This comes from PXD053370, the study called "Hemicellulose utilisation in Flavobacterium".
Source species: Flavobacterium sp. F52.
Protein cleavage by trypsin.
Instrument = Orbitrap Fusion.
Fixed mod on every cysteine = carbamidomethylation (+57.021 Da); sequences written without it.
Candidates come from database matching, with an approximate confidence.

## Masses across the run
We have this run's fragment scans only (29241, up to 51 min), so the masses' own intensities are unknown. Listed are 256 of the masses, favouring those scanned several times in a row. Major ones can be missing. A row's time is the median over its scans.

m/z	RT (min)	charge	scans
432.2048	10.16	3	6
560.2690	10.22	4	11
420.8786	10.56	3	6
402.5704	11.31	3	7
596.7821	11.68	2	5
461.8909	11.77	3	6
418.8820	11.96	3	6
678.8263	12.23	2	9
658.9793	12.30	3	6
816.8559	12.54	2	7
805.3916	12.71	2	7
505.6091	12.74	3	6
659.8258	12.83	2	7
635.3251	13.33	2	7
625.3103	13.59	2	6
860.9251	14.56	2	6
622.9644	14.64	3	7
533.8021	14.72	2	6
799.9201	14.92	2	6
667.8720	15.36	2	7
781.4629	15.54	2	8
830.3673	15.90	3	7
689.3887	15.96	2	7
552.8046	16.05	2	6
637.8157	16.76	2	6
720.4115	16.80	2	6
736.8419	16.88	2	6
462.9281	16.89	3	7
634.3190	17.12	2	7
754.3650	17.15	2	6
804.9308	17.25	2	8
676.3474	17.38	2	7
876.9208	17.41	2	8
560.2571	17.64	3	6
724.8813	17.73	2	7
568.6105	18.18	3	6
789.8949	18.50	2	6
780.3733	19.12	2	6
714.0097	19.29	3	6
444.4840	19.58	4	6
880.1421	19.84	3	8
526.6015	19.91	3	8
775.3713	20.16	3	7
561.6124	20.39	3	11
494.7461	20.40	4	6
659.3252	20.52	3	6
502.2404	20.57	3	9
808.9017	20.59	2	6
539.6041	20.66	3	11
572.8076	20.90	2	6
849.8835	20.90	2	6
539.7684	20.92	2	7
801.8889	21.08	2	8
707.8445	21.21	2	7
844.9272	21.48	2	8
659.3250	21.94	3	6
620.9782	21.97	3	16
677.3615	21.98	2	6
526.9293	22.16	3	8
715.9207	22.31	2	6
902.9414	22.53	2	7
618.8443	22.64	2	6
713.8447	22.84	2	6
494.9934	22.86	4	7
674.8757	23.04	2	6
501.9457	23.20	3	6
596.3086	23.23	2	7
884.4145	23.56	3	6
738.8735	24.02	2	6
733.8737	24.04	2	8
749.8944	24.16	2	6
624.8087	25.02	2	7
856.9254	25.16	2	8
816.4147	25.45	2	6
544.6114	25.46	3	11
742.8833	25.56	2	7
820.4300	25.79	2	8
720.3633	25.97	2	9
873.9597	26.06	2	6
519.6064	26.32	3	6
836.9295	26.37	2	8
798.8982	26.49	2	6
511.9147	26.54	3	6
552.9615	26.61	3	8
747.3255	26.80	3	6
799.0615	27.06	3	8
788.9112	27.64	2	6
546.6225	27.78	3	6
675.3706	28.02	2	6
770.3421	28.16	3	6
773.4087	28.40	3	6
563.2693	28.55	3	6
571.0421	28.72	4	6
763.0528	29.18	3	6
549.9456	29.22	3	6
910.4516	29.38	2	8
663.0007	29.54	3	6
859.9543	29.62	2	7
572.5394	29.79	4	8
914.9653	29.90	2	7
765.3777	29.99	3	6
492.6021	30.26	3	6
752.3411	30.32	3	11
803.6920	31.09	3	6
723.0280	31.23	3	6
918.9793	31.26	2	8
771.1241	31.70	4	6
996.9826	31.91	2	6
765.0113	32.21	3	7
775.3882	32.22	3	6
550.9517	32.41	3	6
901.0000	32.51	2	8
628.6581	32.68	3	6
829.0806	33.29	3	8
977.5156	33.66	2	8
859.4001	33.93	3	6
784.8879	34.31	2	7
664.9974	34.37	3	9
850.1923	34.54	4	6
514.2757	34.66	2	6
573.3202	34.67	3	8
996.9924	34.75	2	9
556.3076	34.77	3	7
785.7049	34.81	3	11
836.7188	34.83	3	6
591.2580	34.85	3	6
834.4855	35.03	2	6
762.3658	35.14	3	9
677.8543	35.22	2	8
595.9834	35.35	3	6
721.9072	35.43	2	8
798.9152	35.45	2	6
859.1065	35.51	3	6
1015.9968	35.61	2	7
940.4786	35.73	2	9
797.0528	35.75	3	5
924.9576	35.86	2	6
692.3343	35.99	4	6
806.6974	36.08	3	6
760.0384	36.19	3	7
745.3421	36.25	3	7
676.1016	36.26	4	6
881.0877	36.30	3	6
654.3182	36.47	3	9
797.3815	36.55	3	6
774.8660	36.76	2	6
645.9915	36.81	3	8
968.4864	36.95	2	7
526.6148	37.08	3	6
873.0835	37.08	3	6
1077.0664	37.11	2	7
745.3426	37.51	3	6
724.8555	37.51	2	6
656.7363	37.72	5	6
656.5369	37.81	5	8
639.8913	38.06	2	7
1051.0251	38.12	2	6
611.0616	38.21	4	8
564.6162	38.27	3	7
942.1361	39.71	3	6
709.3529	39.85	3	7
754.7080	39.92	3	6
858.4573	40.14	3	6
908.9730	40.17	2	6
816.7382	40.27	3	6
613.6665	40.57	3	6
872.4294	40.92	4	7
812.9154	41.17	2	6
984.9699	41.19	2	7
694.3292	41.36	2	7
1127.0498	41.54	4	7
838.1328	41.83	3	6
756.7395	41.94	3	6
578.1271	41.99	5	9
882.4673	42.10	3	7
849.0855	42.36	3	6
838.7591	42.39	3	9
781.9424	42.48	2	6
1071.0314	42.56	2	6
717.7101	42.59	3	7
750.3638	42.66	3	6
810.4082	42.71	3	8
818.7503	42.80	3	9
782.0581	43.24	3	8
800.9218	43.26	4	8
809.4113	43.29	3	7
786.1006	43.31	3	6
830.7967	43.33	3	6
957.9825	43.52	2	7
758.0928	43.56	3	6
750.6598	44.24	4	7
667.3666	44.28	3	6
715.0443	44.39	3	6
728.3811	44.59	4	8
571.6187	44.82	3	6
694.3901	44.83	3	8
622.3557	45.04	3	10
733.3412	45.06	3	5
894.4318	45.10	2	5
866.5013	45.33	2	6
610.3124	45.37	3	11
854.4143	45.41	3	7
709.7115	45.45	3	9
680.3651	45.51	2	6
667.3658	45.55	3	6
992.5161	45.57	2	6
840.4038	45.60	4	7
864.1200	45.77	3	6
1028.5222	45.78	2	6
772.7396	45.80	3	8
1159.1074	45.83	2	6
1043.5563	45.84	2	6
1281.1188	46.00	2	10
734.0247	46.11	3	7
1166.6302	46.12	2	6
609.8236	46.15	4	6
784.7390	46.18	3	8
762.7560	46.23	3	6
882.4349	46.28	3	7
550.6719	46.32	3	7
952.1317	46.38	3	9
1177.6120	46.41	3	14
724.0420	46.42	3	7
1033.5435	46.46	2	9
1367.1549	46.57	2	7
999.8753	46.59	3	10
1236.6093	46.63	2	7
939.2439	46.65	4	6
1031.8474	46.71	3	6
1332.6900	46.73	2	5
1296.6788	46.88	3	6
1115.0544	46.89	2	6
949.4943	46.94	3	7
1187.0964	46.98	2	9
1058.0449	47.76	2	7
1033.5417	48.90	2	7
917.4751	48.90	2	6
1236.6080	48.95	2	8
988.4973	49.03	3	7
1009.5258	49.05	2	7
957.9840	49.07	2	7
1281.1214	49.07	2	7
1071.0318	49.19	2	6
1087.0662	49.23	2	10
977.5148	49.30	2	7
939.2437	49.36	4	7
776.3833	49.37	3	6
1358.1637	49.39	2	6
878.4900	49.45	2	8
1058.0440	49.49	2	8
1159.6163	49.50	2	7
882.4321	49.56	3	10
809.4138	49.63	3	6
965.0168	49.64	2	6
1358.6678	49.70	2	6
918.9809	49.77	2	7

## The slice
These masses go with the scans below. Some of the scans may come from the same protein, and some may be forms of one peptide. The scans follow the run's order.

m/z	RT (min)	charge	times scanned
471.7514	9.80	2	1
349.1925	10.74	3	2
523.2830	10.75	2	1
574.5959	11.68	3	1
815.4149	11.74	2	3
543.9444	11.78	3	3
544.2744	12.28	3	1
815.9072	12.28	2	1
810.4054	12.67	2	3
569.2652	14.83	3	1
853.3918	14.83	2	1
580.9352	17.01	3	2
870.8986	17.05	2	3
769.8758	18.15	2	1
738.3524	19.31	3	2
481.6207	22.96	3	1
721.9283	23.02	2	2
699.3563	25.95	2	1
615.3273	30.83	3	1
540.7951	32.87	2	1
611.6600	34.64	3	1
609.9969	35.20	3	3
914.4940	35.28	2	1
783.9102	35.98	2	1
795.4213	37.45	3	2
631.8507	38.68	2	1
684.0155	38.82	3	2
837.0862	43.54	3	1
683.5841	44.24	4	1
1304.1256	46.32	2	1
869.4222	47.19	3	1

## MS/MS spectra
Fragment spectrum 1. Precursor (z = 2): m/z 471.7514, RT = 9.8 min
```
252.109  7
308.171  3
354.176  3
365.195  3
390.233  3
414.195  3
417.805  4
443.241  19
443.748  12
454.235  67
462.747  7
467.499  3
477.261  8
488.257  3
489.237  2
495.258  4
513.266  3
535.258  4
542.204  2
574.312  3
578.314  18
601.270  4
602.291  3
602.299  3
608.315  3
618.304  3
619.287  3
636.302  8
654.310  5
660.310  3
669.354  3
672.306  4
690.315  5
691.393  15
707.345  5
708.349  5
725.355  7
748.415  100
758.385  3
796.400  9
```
Proposed peptides:
#1 GHGITSTAAK (prob. 0.99)
Fragment ions: b3 = 252.109, internal-HGI = 308.171, b8-H2O++ = 354.176, b4 = 365.195, y4 = 390.233, y9++ = 443.241, precursor-H2O++ = 462.747, y5 = 477.261, b6-H2O = 535.258, y6 = 578.314, b7-H2O = 636.302, b7 = 654.310, y7 = 691.393, b8-H2O = 707.345, b8 = 725.355, y8 = 748.415, b9 = 796.400

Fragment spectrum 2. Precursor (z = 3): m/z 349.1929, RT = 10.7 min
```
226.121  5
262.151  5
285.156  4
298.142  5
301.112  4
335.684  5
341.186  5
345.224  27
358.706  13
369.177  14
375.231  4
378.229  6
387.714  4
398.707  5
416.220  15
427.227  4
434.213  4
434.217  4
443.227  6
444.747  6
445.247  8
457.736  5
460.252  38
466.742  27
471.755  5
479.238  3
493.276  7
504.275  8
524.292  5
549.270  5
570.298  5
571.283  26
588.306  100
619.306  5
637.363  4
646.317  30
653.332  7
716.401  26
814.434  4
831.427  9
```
Proposed peptides:
#1 ITDKQDGIR (prob. 0.99)
Protein: Periplasmic chaperone PpiD (NU08_1019, A0A444W388, Flavobacterium anhuiense)
Fragment ions: internal-QDG = 301.112, y3 = 345.224, y6++ = 358.706, y7++ = 416.220, b8-H2O++ = 427.227, y4-NH3 = 443.227, y8-H2O++ = 457.736, y4 = 460.252, y8++ = 466.742, y5-H2O = 570.298, y5-NH3 = 571.283, y5 = 588.306, y6 = 716.401, y7 = 831.427

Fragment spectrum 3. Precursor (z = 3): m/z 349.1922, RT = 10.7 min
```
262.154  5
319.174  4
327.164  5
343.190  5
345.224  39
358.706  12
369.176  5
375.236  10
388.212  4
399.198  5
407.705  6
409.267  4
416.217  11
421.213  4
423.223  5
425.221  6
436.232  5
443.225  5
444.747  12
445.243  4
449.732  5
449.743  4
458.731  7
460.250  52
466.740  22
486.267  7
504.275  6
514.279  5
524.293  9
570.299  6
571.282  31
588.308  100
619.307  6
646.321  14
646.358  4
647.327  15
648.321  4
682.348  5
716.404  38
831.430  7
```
The same precursor as scan 2 and at about the same time. The peaks in common include that scan's y3, y4, y5, y6, y6++, y7, y7++ and y8++.
Proposed peptides:
#1 ITDKQDGIR (prob. 0.99)
Protein: Periplasmic chaperone PpiD (NU08_1019, A0A444W388, Flavobacterium anhuiense)
Fragment ions: precursor-H2O+++ = 343.190, y3 = 345.224, y6++ = 358.706, y7-NH3++ = 407.705, y7++ = 416.217, b8++ = 436.232, y4-NH3 = 443.225, y4 = 460.250, y8++ = 466.740, y5-H2O = 570.299, y5-NH3 = 571.282, y5 = 588.308, y6 = 716.404, y7 = 831.430

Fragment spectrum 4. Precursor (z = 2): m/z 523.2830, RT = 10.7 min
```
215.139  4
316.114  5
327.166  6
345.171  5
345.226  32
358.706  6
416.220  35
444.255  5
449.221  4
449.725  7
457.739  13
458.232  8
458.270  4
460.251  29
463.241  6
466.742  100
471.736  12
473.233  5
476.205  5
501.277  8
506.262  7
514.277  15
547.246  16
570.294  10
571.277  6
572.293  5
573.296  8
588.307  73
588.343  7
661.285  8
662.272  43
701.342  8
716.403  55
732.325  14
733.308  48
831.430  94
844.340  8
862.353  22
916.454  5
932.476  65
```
The same neutral mass as scan 3, at another charge and at about the same time. The peaks in common include that scan's y3, y4, y5, y6, y6++, y7, y7++ and y8++.
Proposed peptides:
#1 ITDKQDGIR (prob. 0.99)
Protein: Periplasmic chaperone PpiD (NU08_1019, A0A444W388, Flavobacterium anhuiense)
Fragment ions: b2 = 215.139, y3 = 345.226, y6++ = 358.706, y7++ = 416.220, y8-H2O++ = 457.739, y8-NH3++ = 458.232, y4 = 460.251, y8++ = 466.742, internal-TDKQ = 473.233, precursor-H2O++ = 514.277, y5-H2O = 570.294, y5-NH3 = 571.277, y5 = 588.307, b6 = 701.342, y6 = 716.403, y7 = 831.430, y8 = 932.476
Looks chimeric with: DAEANADADR/2 at m/z 524.22, with b3 = 316.114, y5 = 547.246, y6 = 661.285, y7 = 732.325

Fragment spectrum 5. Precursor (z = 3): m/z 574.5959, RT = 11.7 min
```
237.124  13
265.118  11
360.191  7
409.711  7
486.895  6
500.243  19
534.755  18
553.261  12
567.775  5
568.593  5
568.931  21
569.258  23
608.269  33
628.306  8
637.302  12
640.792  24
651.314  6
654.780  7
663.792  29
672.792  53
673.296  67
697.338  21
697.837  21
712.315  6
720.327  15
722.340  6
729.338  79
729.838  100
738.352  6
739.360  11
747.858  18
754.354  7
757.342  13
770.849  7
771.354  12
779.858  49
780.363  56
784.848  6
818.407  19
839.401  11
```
Proposed peptides:
#1 YTIEM(ox)TQTTHSHEK (prob. 0.99)
Fragment ions: a2 = 237.124, b2 = 265.118, b3-H2O = 360.191, y4 = 500.243, y9++ = 534.755, precursor-CH4SO+++ = 553.261, precursor-H2O+++ = 568.593, y10++ = 608.269, y5 = 637.302, y11-CH4SO++ = 640.792, y11-H2O++ = 663.792, y11++ = 672.792, y11++ M+1 = 673.296, y12-CH4SO++ = 697.338, y12-CH4SO++ M+1 = 697.837, y12-H2O++ = 720.327, y12++ = 729.338, y12++ M+1 = 729.838, y6 = 738.352, y13-CH4SO++ = 747.858, y13-H2O++ = 770.849, y13-NH3++ = 771.354, y13++ = 779.858, y13++ M+1 = 780.363, y7 = 839.401

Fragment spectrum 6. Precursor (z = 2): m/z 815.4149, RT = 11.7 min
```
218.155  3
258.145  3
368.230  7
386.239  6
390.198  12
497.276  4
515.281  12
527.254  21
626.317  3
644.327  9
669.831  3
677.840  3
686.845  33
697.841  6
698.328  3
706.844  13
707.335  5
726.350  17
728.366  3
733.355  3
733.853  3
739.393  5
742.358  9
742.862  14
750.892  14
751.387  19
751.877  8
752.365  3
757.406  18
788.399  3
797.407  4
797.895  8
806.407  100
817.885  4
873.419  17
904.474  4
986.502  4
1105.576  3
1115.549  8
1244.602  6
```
Proposed peptides:
#1 EKKEEIFAQHGDAK (prob. 0.99)
Fragment ions: b2 = 258.145, b3-H2O = 368.230, b3 = 386.239, y4 = 390.198, b4-H2O = 497.276, b4 = 515.281, y5 = 527.254, b5-H2O = 626.317, b5 = 644.327, y12-H2O++ = 677.840, y12++ = 686.845, b12-H2O++ = 697.841, b12-NH3++ = 698.328, b12++ = 706.844, y7 = 726.350, b13-H2O++ = 733.355, b13-NH3++ = 733.853, b6-H2O = 739.393, b13++ = 742.358, b13++ M+1 = 742.862, y13++ = 750.892, y13++ M+1 = 751.387, b6 = 757.406, precursor-H2O++ = 806.407, y8 = 873.419, b7 = 904.474, y9 = 986.502, y10 = 1115.549

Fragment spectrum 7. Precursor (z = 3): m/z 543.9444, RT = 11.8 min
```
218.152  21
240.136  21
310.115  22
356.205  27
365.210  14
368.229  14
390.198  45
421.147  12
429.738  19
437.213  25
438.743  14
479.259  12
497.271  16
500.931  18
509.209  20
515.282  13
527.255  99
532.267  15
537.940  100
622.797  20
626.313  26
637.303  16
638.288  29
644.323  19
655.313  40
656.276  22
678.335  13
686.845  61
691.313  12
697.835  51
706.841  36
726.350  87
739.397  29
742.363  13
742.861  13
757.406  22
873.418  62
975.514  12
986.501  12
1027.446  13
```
The same neutral mass as scan 6, at another charge and at about the same time. Recurring here: scan 6's b12++, b13++, y4, y5, y7, y8, y9 and y12++.
Proposed peptides:
#1 EKKEEIFAQHGDAK (prob. 0.99)
Fragment ions: y2 = 218.152, b2-H2O = 240.136, internal-HGD = 310.115, b3-H2O = 368.229, y4 = 390.198, y8++ = 437.213, b8-H2O++ = 479.259, b4-H2O = 497.271, y13+++ = 500.931, b4 = 515.282, y5 = 527.255, precursor-H2O+++ = 537.940, y11++ = 622.797, b5-H2O = 626.313, y6-H2O = 637.303, y6-NH3 = 638.288, b5 = 644.323, y6 = 655.313, y12-NH3++ = 678.335, y12++ = 686.845, b12-H2O++ = 697.835, b12++ = 706.841, y7 = 726.350, b6-H2O = 739.397, b13++ = 742.363, b13++ M+1 = 742.861, b6 = 757.406, y8 = 873.418, b8 = 975.514, y9 = 986.501

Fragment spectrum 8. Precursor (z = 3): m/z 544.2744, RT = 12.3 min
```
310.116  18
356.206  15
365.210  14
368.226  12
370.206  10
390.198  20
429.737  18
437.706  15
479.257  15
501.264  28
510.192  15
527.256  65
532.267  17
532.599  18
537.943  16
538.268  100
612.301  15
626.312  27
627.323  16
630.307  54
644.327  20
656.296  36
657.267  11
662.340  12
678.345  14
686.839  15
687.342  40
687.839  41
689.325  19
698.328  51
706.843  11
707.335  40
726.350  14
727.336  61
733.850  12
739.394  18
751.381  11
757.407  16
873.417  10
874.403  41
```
Relative to scan 6, the neutral mass is about 0.99 Da heavier. The peaks in common include scan 6's b5, b6, y4 and y5. Moved by the same mass, divided by the ion's charge: scan 6's b12++ to 707.335, y7 to 727.336, y8 to 874.403, y12++ to 687.342, y13++ to 751.381.
Proposed peptides:
#1 EKKEEIFAQ(deam)HGDAK (prob. 0.99)
Fragment ions: internal-HGD = 310.116, b3-H2O = 368.226, b6-H2O++ = 370.206, y4 = 390.198, y8++ = 437.706, b8-H2O++ = 479.257, y5 = 527.256, precursor-H2O+++ = 538.268, b10-H2O++ = 612.301, b5-H2O = 626.312, b5 = 644.327, y6 = 656.296, y12++ = 687.342, y12++ M+1 = 687.839, b12-H2O++ = 698.328, b12++ = 707.335, y7 = 727.336, b13-H2O++ = 733.850, b6-H2O = 739.394, y13++ = 751.381, b6 = 757.407, y8 = 874.403

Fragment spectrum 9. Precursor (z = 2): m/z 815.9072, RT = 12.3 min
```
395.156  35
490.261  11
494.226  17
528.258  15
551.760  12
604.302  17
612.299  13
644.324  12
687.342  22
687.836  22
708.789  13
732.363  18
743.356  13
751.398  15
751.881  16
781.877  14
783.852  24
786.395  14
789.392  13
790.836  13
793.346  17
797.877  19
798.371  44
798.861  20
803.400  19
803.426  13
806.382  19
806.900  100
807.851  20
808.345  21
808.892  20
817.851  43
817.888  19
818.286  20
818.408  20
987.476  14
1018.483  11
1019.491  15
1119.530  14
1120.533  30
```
Proposed peptides: no confident match

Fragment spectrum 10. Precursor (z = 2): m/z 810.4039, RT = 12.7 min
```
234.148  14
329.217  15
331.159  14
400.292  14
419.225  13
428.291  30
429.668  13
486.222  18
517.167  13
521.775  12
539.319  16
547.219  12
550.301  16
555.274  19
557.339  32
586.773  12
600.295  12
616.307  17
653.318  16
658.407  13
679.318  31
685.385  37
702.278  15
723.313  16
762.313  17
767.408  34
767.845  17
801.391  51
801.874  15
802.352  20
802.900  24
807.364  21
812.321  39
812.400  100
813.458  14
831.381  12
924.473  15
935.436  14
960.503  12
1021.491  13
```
Proposed peptides:
#1 SKLVEQQQEMGTNK (prob. 0.99)
Fragment ions: b3 = 329.217, y4 = 419.225, b4 = 428.291, b5-H2O = 539.319, b5 = 557.339, y6 = 679.318, b6 = 685.385, precursor-H2O++ = 801.391, y7 = 807.364, b7 = 813.458, b8-NH3 = 924.473, y8 = 935.436

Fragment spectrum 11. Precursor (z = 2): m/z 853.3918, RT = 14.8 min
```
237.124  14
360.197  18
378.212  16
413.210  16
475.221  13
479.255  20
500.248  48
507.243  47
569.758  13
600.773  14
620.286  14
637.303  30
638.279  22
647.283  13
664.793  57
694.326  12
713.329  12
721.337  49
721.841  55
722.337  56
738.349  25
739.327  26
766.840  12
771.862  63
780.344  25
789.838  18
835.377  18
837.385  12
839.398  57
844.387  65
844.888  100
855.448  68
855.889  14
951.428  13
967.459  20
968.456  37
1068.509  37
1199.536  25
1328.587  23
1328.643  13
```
Relative to scan 5, the neutral mass is about 16.00 Da lighter. The peaks in common include that scan's y4, y5, y6 and y7. Shifted by that mass, divided by the ion's charge: scan 5's y11++ to 664.793, y12++ to 721.337, y13++ to 771.862.
Proposed peptides:
#1 YTIEMTQTTHSHEK (prob. 0.99)
Fragment ions: a2 = 237.124, b3-H2O = 360.197, y3 = 413.210, y8-H2O++ = 475.221, y4 = 500.248, b4 = 507.243, b5-H2O = 620.286, y5 = 637.303, b5 = 638.279, b11++ = 647.283, y11++ = 664.793, y12++ = 721.337, y12++ M+1 = 721.841, y12++ M+2 = 722.337, y6 = 738.349, b6 = 739.327, y13++ = 771.862, b13++ = 780.344, y7 = 839.398, precursor-H2O++ = 844.387, precursor-NH3++ = 844.888, b8-NH3 = 951.428, y8 = 967.459, b8 = 968.456, y9 = 1068.509, y10 = 1199.536, y11 = 1328.587

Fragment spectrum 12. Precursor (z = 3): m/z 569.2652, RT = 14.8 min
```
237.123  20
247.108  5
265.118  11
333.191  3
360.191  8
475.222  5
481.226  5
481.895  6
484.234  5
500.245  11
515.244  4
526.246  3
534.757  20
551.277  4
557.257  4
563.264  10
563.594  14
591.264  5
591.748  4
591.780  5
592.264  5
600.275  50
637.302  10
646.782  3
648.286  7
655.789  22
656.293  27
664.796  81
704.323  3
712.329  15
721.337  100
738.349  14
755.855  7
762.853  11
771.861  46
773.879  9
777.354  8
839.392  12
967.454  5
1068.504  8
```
Same neutral mass as scan 11, in a different charge state and at about the same time. Recurring here: that scan's y5, y6, y7, y8, y9, y11++, y12++ and y13++.
Proposed peptides:
#1 YTIEMTQTTHSHEK (prob. 0.99)
Fragment ions: a2 = 237.123, b2-H2O = 247.108, b2 = 265.118, b3-H2O = 360.191, y8-H2O++ = 475.222, y12+++ = 481.226, y8++ = 484.234, y4 = 500.245, y9-NH3++ = 526.246, y9++ = 534.757, precursor-H2O+++ = 563.264, precursor-NH3+++ = 563.594, y10-H2O++ = 591.264, y10++ = 600.275, y5 = 637.302, y11-H2O++ = 655.789, y11-H2O++ M+1 = 656.293, y11++ = 664.796, y12-H2O++ = 712.329, y12++ = 721.337, y6 = 738.349, y13-H2O++ = 762.853, y13++ = 771.861, y7 = 839.392, y8 = 967.454, y9 = 1068.504

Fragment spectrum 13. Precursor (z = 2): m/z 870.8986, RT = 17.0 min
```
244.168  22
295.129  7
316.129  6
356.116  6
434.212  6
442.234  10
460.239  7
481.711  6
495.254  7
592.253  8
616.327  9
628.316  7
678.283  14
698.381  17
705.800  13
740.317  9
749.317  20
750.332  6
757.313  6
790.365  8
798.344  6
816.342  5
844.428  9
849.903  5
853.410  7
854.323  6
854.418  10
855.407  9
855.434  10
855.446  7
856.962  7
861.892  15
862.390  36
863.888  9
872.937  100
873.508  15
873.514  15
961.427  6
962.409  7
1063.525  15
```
Proposed peptides:
#1 YNREDHFYGVESPK (prob. 0.99)
Fragment ions: y2 = 244.168, b3 = 434.212, y4-H2O = 442.234, y4 = 460.239, b7++ = 481.711, y6 = 616.327, b5 = 678.283, b11++ = 705.800, b12-H2O++ = 740.317, b12++ = 749.317, precursor-H2O++ = 861.892, precursor-NH3++ = 862.390, b7 = 962.409, y9 = 1063.525

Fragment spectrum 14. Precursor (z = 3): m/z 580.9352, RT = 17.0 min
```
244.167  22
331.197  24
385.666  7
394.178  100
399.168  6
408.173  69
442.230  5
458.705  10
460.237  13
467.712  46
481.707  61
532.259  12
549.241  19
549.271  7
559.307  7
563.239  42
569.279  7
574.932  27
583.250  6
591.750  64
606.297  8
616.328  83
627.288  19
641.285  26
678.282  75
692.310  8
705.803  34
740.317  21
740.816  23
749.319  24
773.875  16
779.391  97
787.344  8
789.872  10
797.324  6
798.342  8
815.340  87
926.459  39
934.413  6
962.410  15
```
Same neutral mass as scan 13, in a different charge state and at about the same time. Shared peaks include that scan's b5, b7, b7++, b11++, b12++, y2, y4 and y6.
Proposed peptides:
#1 YNREDHFYGVESPK (prob. 0.99)
Fragment ions: y2 = 244.167, y3 = 331.197, b6-H2O++ = 399.168, b6++ = 408.173, y4-H2O = 442.230, y4 = 460.237, b7++ = 481.707, y9++ = 532.259, y5 = 559.307, b8++ = 563.239, precursor-H2O+++ = 574.932, b9++ = 591.750, y6 = 616.328, b10++ = 641.285, b5 = 678.282, b11++ = 705.803, b12-H2O++ = 740.317, b12-H2O++ M+1 = 740.816, b12++ = 749.319, y7 = 779.391, a6 = 787.344, b6-H2O = 797.324, b6 = 815.340, y8 = 926.459, a7 = 934.413, b7 = 962.410

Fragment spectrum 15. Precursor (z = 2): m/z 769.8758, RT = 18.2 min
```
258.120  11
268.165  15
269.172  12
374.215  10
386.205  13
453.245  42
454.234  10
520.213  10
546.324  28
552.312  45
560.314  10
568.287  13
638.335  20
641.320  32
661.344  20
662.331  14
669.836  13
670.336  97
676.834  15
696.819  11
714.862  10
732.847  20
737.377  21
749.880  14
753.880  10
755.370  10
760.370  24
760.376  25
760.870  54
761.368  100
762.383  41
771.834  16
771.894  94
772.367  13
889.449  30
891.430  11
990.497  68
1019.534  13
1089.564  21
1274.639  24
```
Proposed peptides:
#1 WAFDKETDKGDVK (prob. 0.99)
Protein: Periplasmic chaperone PpiD (NU08_1019, A0A444W388, Flavobacterium anhuiense)
Fragment ions: b2 = 258.120, b4 = 520.213, y5 = 546.324, y11++ = 641.320, y6 = 661.344, y12++ = 676.834, b12++ = 696.819, precursor-H2O++ = 760.870, precursor-NH3++ = 761.368, y7 = 762.383, y8 = 891.430, y9 = 1019.534

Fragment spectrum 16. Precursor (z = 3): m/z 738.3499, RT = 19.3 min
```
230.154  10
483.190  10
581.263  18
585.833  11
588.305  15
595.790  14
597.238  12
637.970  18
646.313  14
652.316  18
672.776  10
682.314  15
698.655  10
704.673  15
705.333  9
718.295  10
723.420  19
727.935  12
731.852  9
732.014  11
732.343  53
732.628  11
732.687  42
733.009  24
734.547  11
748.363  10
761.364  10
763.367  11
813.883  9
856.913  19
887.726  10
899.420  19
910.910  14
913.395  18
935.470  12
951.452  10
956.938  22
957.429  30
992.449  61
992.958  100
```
Proposed peptides:
#1 TKADSFTANSHTTSNFDIQK (prob. 0.90)
Fragment ions: b2 = 230.154, y10++ = 595.790, y19+++ = 704.673, y13++ = 731.852, precursor-H2O+++ = 732.343, precursor-NH3+++ = 732.687, y16++ = 899.420, b17++ = 913.395, y17++ = 956.938, y18++ = 992.449, y18++ M+1 = 992.958

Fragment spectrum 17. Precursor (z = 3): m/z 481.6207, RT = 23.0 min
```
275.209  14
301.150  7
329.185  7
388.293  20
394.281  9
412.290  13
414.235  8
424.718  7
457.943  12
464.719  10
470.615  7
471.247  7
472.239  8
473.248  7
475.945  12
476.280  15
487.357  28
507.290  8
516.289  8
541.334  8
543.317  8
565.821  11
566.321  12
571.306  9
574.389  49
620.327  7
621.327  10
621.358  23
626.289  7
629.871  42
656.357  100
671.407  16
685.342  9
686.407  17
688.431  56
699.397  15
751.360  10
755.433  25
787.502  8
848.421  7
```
Proposed peptides:
#1 ALKVEDVNSVLKK (prob. 0.99)
Fragment ions: y2 = 275.209, internal-VNS = 301.150, y3 = 388.293, b4-H2O = 394.281, b4 = 412.290, internal-NSVL = 414.235, y12+++ = 457.943, internal-KVED = 472.239, precursor-NH3+++ = 475.945, precursor-NH3+++ M+1 = 476.280, y4 = 487.357, y9-H2O++ = 507.290, y9++ = 516.289, b5 = 541.334, y10++ = 565.821, y10++ M+1 = 566.321, y5 = 574.389, y11-NH3++ = 621.358, y11++ = 629.871, b6 = 656.357, y6-NH3 = 671.407, y12++ = 686.407, y6 = 688.431, b7 = 755.433, y7 = 787.502

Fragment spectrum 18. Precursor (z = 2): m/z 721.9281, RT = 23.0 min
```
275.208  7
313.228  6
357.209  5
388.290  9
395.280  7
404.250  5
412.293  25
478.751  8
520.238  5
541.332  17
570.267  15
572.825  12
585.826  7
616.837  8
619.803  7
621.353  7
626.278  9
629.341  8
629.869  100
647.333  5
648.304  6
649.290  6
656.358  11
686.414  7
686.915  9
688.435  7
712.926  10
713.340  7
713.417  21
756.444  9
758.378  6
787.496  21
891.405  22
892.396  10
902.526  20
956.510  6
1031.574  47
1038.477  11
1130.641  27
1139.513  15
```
Same neutral mass as scan 17, at another charge and at about the same time. The peaks in common include scan 17's b5, b6, y2, y3, y6, y7, y11++ and y12++.
Proposed peptides:
#1 ALKVEDVNSVLKK (prob. 0.99)
Fragment ions: y2 = 275.208, b3 = 313.228, y3 = 388.290, b4 = 412.293, b9++ = 478.751, b5 = 541.332, y11-NH3++ = 621.353, y11++ = 629.869, b6 = 656.358, y12++ = 686.414, y12++ M+1 = 686.915, y6 = 688.435, precursor-H2O++ = 712.926, precursor-NH3++ = 713.417, y7 = 787.496, y8 = 902.526, b9 = 956.510, y9 = 1031.574, y10 = 1130.641

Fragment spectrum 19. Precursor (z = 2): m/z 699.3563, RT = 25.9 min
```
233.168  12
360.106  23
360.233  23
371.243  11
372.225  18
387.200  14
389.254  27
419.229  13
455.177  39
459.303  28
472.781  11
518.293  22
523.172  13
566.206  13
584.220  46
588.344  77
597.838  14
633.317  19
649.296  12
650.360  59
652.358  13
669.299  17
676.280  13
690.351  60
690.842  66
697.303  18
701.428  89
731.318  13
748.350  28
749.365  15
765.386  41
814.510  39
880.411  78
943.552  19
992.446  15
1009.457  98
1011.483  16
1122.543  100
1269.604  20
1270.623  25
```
Proposed peptides:
#1 KFIEDDYLAAGR (prob. 0.99)
Fragment ions: b3-H2O = 371.243, b3-NH3 = 372.225, b3 = 389.254, internal-YLAA = 419.229, b4 = 518.293, b5 = 633.317, y6 = 650.360, precursor-H2O++ = 690.351, precursor-NH3++ = 690.842, b6-NH3 = 731.318, b6 = 748.350, y7 = 765.386, y8 = 880.411, y9 = 1009.457, y10 = 1122.543, y11 = 1269.604

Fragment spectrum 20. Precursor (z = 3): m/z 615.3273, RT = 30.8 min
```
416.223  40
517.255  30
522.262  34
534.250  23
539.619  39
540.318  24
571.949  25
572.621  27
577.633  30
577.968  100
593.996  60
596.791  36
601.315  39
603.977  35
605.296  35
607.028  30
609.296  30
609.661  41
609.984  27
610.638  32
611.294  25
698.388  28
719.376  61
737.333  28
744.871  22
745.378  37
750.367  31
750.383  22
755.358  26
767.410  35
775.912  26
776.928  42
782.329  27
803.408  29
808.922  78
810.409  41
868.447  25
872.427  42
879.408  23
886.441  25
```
Proposed peptides:
#1 LNKDNLLFHNIDLM(ox)K (prob. 0.99)
Protein: Arginine decarboxylase (speA, A0AAC9D535, Flavobacterium anhuiense)
Fragment ions: y8++ = 517.255, y4 = 522.262, y13+++ = 539.619, y14+++ = 577.633, precursor-CH4SO+++ = 593.996, precursor-NH3+++ = 609.661, b6 = 698.388, b12++ = 719.376, y12++ = 744.871, y12++ M+1 = 745.378, b13-NH3++ = 767.410, b13++ = 775.912, y13-CH4SO++ = 776.928, y13++ = 808.922, y7-H2O = 868.447, y7 = 886.441

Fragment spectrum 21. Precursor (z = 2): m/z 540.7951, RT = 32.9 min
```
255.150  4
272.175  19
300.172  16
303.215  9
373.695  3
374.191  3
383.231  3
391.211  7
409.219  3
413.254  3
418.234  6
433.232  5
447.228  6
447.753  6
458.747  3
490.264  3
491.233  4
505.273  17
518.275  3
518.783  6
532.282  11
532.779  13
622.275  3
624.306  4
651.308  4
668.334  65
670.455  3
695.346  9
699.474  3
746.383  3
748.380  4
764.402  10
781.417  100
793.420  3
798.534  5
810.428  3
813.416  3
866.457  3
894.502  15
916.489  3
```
Proposed peptides:
#1 WLIYDSKR (prob. 0.99)
Fragment ions: a2 = 272.175, b2 = 300.172, y2 = 303.215, y6++ = 391.211, b3 = 413.254, y7++ = 447.753, y4 = 505.273, precursor-NH3++ = 532.282, precursor-NH3++ M+1 = 532.779, y5-NH3 = 651.308, y5 = 668.334, y6-NH3 = 764.402, y6 = 781.417, y7 = 894.502

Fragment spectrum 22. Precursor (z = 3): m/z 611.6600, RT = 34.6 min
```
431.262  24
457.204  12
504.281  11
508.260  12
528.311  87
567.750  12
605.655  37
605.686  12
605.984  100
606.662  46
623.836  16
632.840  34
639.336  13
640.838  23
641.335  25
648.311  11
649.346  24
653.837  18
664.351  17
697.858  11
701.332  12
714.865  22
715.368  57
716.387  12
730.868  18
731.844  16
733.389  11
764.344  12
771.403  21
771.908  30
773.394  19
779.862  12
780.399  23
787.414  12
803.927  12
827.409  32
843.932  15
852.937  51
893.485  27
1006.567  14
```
Proposed peptides:
#1 KYIMQYLLDHPGLNK (prob. 0.99)
Fragment ions: y4 = 431.262, y5 = 528.311, precursor-H2O+++ = 605.655, precursor-NH3+++ = 605.984, y11-NH3++ = 640.838, y11-NH3++ M+1 = 641.335, y11++ = 649.346, b5 = 664.351, y12++ = 714.865, y13++ = 771.403, y13++ M+1 = 771.908, y7 = 780.399, b6 = 827.409, b14++ = 843.932, y14++ = 852.937, y8 = 893.485, y9 = 1006.567

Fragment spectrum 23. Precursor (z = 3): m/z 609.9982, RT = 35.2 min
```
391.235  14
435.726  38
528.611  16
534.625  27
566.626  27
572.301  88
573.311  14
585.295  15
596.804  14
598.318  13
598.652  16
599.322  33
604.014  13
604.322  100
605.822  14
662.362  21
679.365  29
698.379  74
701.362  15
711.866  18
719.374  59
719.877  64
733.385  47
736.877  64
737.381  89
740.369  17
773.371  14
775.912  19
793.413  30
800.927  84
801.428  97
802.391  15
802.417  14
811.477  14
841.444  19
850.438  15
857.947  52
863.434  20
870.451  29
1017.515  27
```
Against scan 20, this peptide measures about 15.99 Da lighter. The peaks in common include scan 20's b6, b12++ and b13++. Moved by the same mass, divided by the ion's charge: scan 20's y7 to 870.451, y12++ to 736.877, y13++ to 800.927, y14+++ to 572.301.
Proposed peptides:
#1 LNKDNLLFHNIDLMK (prob. 0.99)
Protein: Arginine decarboxylase (speA, A0AAC9D535, Flavobacterium anhuiense)
Fragment ions: y3 = 391.235, y7++ = 435.726, y14+++ = 572.301, b5 = 585.295, b10-NH3++ = 596.804, precursor-NH3+++ = 604.322, y11++ = 679.365, b6 = 698.379, b12++ = 719.374, b12++ M+1 = 719.877, y6 = 733.385, y12++ = 736.877, y12++ M+1 = 737.381, b13++ = 775.912, y13++ = 800.927, y13++ M+1 = 801.428, b14++ = 841.444, y14++ = 857.947, y7 = 870.451, y8 = 1017.515

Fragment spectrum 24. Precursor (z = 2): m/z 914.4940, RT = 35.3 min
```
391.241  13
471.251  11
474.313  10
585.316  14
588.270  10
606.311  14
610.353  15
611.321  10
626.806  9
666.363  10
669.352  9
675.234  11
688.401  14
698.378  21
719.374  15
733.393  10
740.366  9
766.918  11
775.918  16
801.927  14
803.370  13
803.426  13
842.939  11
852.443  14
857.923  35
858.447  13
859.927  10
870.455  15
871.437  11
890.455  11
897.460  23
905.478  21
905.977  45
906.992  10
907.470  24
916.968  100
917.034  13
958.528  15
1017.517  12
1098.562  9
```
The same neutral mass as scan 23, in a different charge state and at about the same time. Recurring here: scan 23's b6, b12++, b13++, y3, y6, y7 and y8.
Proposed peptides:
#1 LNKDNLLFHNIDLMK (prob. 0.99)
Protein: Arginine decarboxylase (speA, A0AAC9D535, Flavobacterium anhuiense)
Fragment ions: y3 = 391.241, b4 = 471.251, b6 = 698.378, b12++ = 719.374, y6 = 733.393, b13-H2O++ = 766.918, b13++ = 775.918, y7-H2O = 852.443, y7 = 870.455, precursor-H2O++ = 905.478, precursor-NH3++ = 905.977, b8 = 958.528, y8 = 1017.517

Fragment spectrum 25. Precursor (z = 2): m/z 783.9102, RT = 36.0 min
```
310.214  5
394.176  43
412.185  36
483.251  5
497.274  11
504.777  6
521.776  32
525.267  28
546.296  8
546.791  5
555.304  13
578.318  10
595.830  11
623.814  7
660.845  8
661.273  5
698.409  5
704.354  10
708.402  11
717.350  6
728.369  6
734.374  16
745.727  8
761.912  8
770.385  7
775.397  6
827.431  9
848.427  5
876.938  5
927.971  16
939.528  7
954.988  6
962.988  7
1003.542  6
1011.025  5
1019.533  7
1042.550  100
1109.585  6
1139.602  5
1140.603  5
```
Proposed peptides:
#1 FTYLPQISENINK (prob. 0.90)
Protein: Arginine decarboxylase (speA, A0AAC9D535, Flavobacterium anhuiense)
Fragment ions: b3-H2O = 394.176, b3 = 412.185, a4 = 497.274, y9++ = 521.776, b4 = 525.267, y10++ = 578.318, y6 = 704.354, precursor-NH3++ = 775.397, y9 = 1042.550

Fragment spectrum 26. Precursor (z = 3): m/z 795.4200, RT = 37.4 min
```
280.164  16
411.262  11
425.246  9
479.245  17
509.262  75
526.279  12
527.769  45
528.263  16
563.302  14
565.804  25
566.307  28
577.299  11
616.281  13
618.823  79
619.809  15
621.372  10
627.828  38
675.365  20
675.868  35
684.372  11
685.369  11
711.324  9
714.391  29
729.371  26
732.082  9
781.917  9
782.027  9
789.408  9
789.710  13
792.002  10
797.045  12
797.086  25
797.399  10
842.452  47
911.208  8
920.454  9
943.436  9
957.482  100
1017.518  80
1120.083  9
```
Proposed peptides:
#1 RAEAGMIIDPVTLPTNSTIADAK (prob. 0.90)
Fragment ions: internal-PVTL = 411.262, b9++ = 479.245, y10++ = 509.262, b10++ = 527.769, y11++ = 565.804, y11++ M+1 = 566.307, b11++ = 577.299, b6 = 616.281, b12-H2O++ = 618.823, b12++ = 627.828, b13-H2O++ = 675.365, b13-NH3++ = 675.868, b13++ = 684.372, y14++ = 714.391, b7 = 729.371, precursor-H2O+++ = 789.408, b8 = 842.452, y9 = 920.454, b9 = 957.482, y10 = 1017.518

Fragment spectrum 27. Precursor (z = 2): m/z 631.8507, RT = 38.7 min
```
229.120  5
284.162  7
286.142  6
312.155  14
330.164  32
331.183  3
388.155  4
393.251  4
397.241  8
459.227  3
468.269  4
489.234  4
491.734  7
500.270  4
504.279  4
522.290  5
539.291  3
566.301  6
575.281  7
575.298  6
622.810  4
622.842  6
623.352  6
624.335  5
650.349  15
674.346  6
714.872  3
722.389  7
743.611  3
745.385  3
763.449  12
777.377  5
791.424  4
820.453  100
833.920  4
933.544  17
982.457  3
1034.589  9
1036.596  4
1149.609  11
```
Proposed peptides:
#1 IDTIGIQEFVK (prob. 0.99)
Fragment ions: b2 = 229.120, b3-H2O = 312.155, b3 = 330.164, y3 = 393.251, b5 = 500.270, y4-H2O = 504.279, y4 = 522.290, y10-H2O++ = 566.301, precursor-H2O++ = 622.842, y5 = 650.349, y7 = 820.453, y8 = 933.544, y9 = 1034.589, y10 = 1149.609

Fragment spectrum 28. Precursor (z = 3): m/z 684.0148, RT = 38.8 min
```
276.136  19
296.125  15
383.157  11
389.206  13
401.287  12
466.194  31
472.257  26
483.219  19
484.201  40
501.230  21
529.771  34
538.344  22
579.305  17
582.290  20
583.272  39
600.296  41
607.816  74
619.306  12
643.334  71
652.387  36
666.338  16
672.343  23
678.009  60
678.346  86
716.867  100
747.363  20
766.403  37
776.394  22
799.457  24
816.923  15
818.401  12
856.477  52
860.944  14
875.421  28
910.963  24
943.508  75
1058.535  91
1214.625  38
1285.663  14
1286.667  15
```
Proposed peptides:
#1 QTTSTVFAGVDSGFNHLIR (prob. 0.99)
Protein: Diaminopimelate decarboxylase (lysA, A0AA94EYL7, Flavobacterium columnare)
Fragment ions: internal-FAG = 276.136, y3 = 401.287, y8++ = 472.257, b5-H2O = 501.230, y9++ = 529.771, y4 = 538.344, y10++ = 579.305, b6-H2O = 600.296, y11++ = 607.816, y12++ = 643.334, y5 = 652.387, precursor-H2O+++ = 678.009, precursor-NH3+++ = 678.346, y13++ = 716.867, b7-H2O = 747.363, y14++ = 766.403, y6 = 799.457, y15++ = 816.923, b8-H2O = 818.401, y7 = 856.477, b9-H2O = 875.421, y17++ = 910.963, y8 = 943.508, y9 = 1058.535, y11 = 1214.625, y12 = 1285.663, y12 M+1 = 1286.667

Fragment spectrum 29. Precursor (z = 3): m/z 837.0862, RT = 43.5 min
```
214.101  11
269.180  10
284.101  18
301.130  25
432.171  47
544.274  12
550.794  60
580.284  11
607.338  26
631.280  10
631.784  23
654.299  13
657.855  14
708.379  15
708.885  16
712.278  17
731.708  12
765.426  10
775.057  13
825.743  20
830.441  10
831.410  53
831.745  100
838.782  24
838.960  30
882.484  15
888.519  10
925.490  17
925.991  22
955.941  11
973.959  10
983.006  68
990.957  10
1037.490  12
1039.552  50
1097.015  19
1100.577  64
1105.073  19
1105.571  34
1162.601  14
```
Proposed peptides:
#1 WNMIDSSFITTLPDTWAINKR (prob. 0.90)
Protein: Arginine decarboxylase (speA, A0AAC9D535, Flavobacterium anhuiense)
Fragment ions: b2-NH3 = 284.101, b2 = 301.130, b3 = 432.171, y9++ = 550.794, y10++ = 607.338, y11++ = 657.855, y12++ = 708.379, y12++ M+1 = 708.885, y20+++ = 775.057, precursor-NH3+++ = 831.410, precursor-NH3+++ M+1 = 831.745, y7 = 888.519, y16++ = 925.490, y16++ M+1 = 925.991, y17++ = 983.006, y18++ = 1039.552, y9 = 1100.577, y19++ = 1105.073, y19++ M+1 = 1105.571

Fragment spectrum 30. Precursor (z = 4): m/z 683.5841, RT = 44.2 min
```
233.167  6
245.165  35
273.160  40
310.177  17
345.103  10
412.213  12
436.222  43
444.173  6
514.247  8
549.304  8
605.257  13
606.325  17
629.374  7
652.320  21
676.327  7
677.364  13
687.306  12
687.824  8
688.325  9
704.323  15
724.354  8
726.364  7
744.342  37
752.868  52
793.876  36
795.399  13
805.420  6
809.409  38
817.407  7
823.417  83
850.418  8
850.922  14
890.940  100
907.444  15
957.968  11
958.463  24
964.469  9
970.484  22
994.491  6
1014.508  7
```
Proposed peptides:
#1 FINDDVLTNLVNATTHHMWQFSK (prob. 0.90)
Fragment ions: a2 = 233.167, internal-NDD = 345.103, internal-NDDV = 444.173, b5 = 605.257, a6 = 676.327, b6-NH3 = 687.306, b6 = 704.323, y12++ = 744.342, y13++ = 793.876, b7 = 817.407, y14++ = 850.418, y14++ M+1 = 850.922, y15++ = 907.444, y16++ = 957.968, y16++ M+1 = 958.463, y17++ = 1014.508

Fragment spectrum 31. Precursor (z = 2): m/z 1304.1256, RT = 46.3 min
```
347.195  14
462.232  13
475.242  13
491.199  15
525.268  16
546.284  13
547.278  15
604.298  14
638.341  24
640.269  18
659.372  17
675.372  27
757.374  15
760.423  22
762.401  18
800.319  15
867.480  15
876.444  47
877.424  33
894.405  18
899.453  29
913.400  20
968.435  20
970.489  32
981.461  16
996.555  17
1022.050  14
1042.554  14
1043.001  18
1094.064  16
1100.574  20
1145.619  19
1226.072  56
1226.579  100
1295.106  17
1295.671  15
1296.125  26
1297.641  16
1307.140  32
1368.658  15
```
Proposed peptides:
#1 GVPAEALGGFADMMN(deam)GVISNLSQEAK (prob. 0.80)
Fragment ions: y3 = 347.195, y4 = 475.242, b6 = 525.268, b7 = 638.341, y6 = 675.372, y8 = 876.444, b10 = 899.453, b11 = 970.489, y11 = 1145.619, y24++ = 1226.072, y24++ M+1 = 1226.579, precursor-H2O++ = 1295.106

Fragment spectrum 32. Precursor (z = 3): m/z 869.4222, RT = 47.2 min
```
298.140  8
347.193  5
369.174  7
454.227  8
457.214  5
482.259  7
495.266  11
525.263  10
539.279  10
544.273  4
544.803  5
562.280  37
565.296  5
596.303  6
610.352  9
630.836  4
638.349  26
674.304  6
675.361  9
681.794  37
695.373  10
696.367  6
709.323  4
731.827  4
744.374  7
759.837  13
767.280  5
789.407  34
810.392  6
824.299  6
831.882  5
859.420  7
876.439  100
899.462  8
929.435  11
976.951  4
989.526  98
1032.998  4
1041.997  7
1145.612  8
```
Proposed peptides:
#1 GVPAEALGGFADMMNGVISNLSQEAK (prob. 0.99)
Fragment ions: internal-PAE = 298.140, y3 = 347.193, internal-PAEA = 369.174, b5 = 454.227, internal-PAEAL = 482.259, y9++ = 495.266, b6 = 525.263, internal-PAEALG = 539.279, y5-H2O = 544.273, y10++ = 544.803, y5 = 562.280, a7 = 610.352, b7 = 638.349, y6 = 675.361, b8 = 695.373, y7 = 789.407, y8-NH3 = 859.420, y8 = 876.439, b10 = 899.462, y9 = 989.526, y20-NH3++ = 1032.998, y11 = 1145.612

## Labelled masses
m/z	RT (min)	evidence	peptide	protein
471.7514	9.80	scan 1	GHGITSTAAK	-
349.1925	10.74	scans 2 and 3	ITDKQDGIR	Periplasmic chaperone PpiD (A0A444W388)
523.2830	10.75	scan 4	ITDKQDGIR	Periplasmic chaperone PpiD (A0A444W388)
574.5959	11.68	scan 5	YTIEM(ox)TQTTHSHEK	-
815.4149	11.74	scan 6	EKKEEIFAQHGDAK	-
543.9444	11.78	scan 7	EKKEEIFAQHGDAK	-
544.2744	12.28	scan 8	EKKEEIFAQ(deam)HGDAK	-
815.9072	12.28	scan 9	no label	-
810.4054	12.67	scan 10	SKLVEQQQEMGTNK	-
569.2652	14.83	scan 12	YTIEMTQTTHSHEK	-
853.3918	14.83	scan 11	YTIEMTQTTHSHEK	-
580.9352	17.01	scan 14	YNREDHFYGVESPK	-
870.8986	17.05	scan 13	YNREDHFYGVESPK	-
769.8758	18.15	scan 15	WAFDKETDKGDVK	Periplasmic chaperone PpiD (A0A444W388)
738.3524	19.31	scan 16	TKADSFTANSHTTSNFDIQK	-
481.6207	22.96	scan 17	ALKVEDVNSVLKK	-
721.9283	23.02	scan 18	ALKVEDVNSVLKK	-
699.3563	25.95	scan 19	KFIEDDYLAAGR	-
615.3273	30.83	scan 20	LNKDNLLFHNIDLM(ox)K	speA
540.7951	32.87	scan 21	WLIYDSKR	-
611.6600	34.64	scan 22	KYIMQYLLDHPGLNK	-
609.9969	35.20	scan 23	LNKDNLLFHNIDLMK	speA
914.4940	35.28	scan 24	LNKDNLLFHNIDLMK	speA
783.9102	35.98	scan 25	FTYLPQISENINK	speA
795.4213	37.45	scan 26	RAEAGMIIDPVTLPTNSTIADAK	-
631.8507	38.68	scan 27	IDTIGIQEFVK	-
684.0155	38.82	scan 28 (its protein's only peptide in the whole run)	QTTSTVFAGVDSGFNHLIR	lysA (rests on one peptide)
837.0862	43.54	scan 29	WNMIDSSFITTLPDTWAINKR	speA
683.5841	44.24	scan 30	FINDDVLTNLVNATTHHMWQFSK	-
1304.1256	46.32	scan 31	GVPAEALGGFADMMN(deam)GVISNLSQEAK (uncertain)	-
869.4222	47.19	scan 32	GVPAEALGGFADMMNGVISNLSQEAK	-

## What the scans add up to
- Scans 2, 3, 4 and 15: 2 peptides of Periplasmic chaperone PpiD (NU08_1019, A0A444W388, Flavobacterium anhuiense). These scans cover residues 445-453 and 523-535 of its 699 residues.
- Scans 20, 23, 24, 25 and 29: 3 peptides of Arginine decarboxylase (speA, A0AAC9D535, Flavobacterium anhuiense). These scans cover residues 22-36, 47-59 and 333-353 of its 467 residues.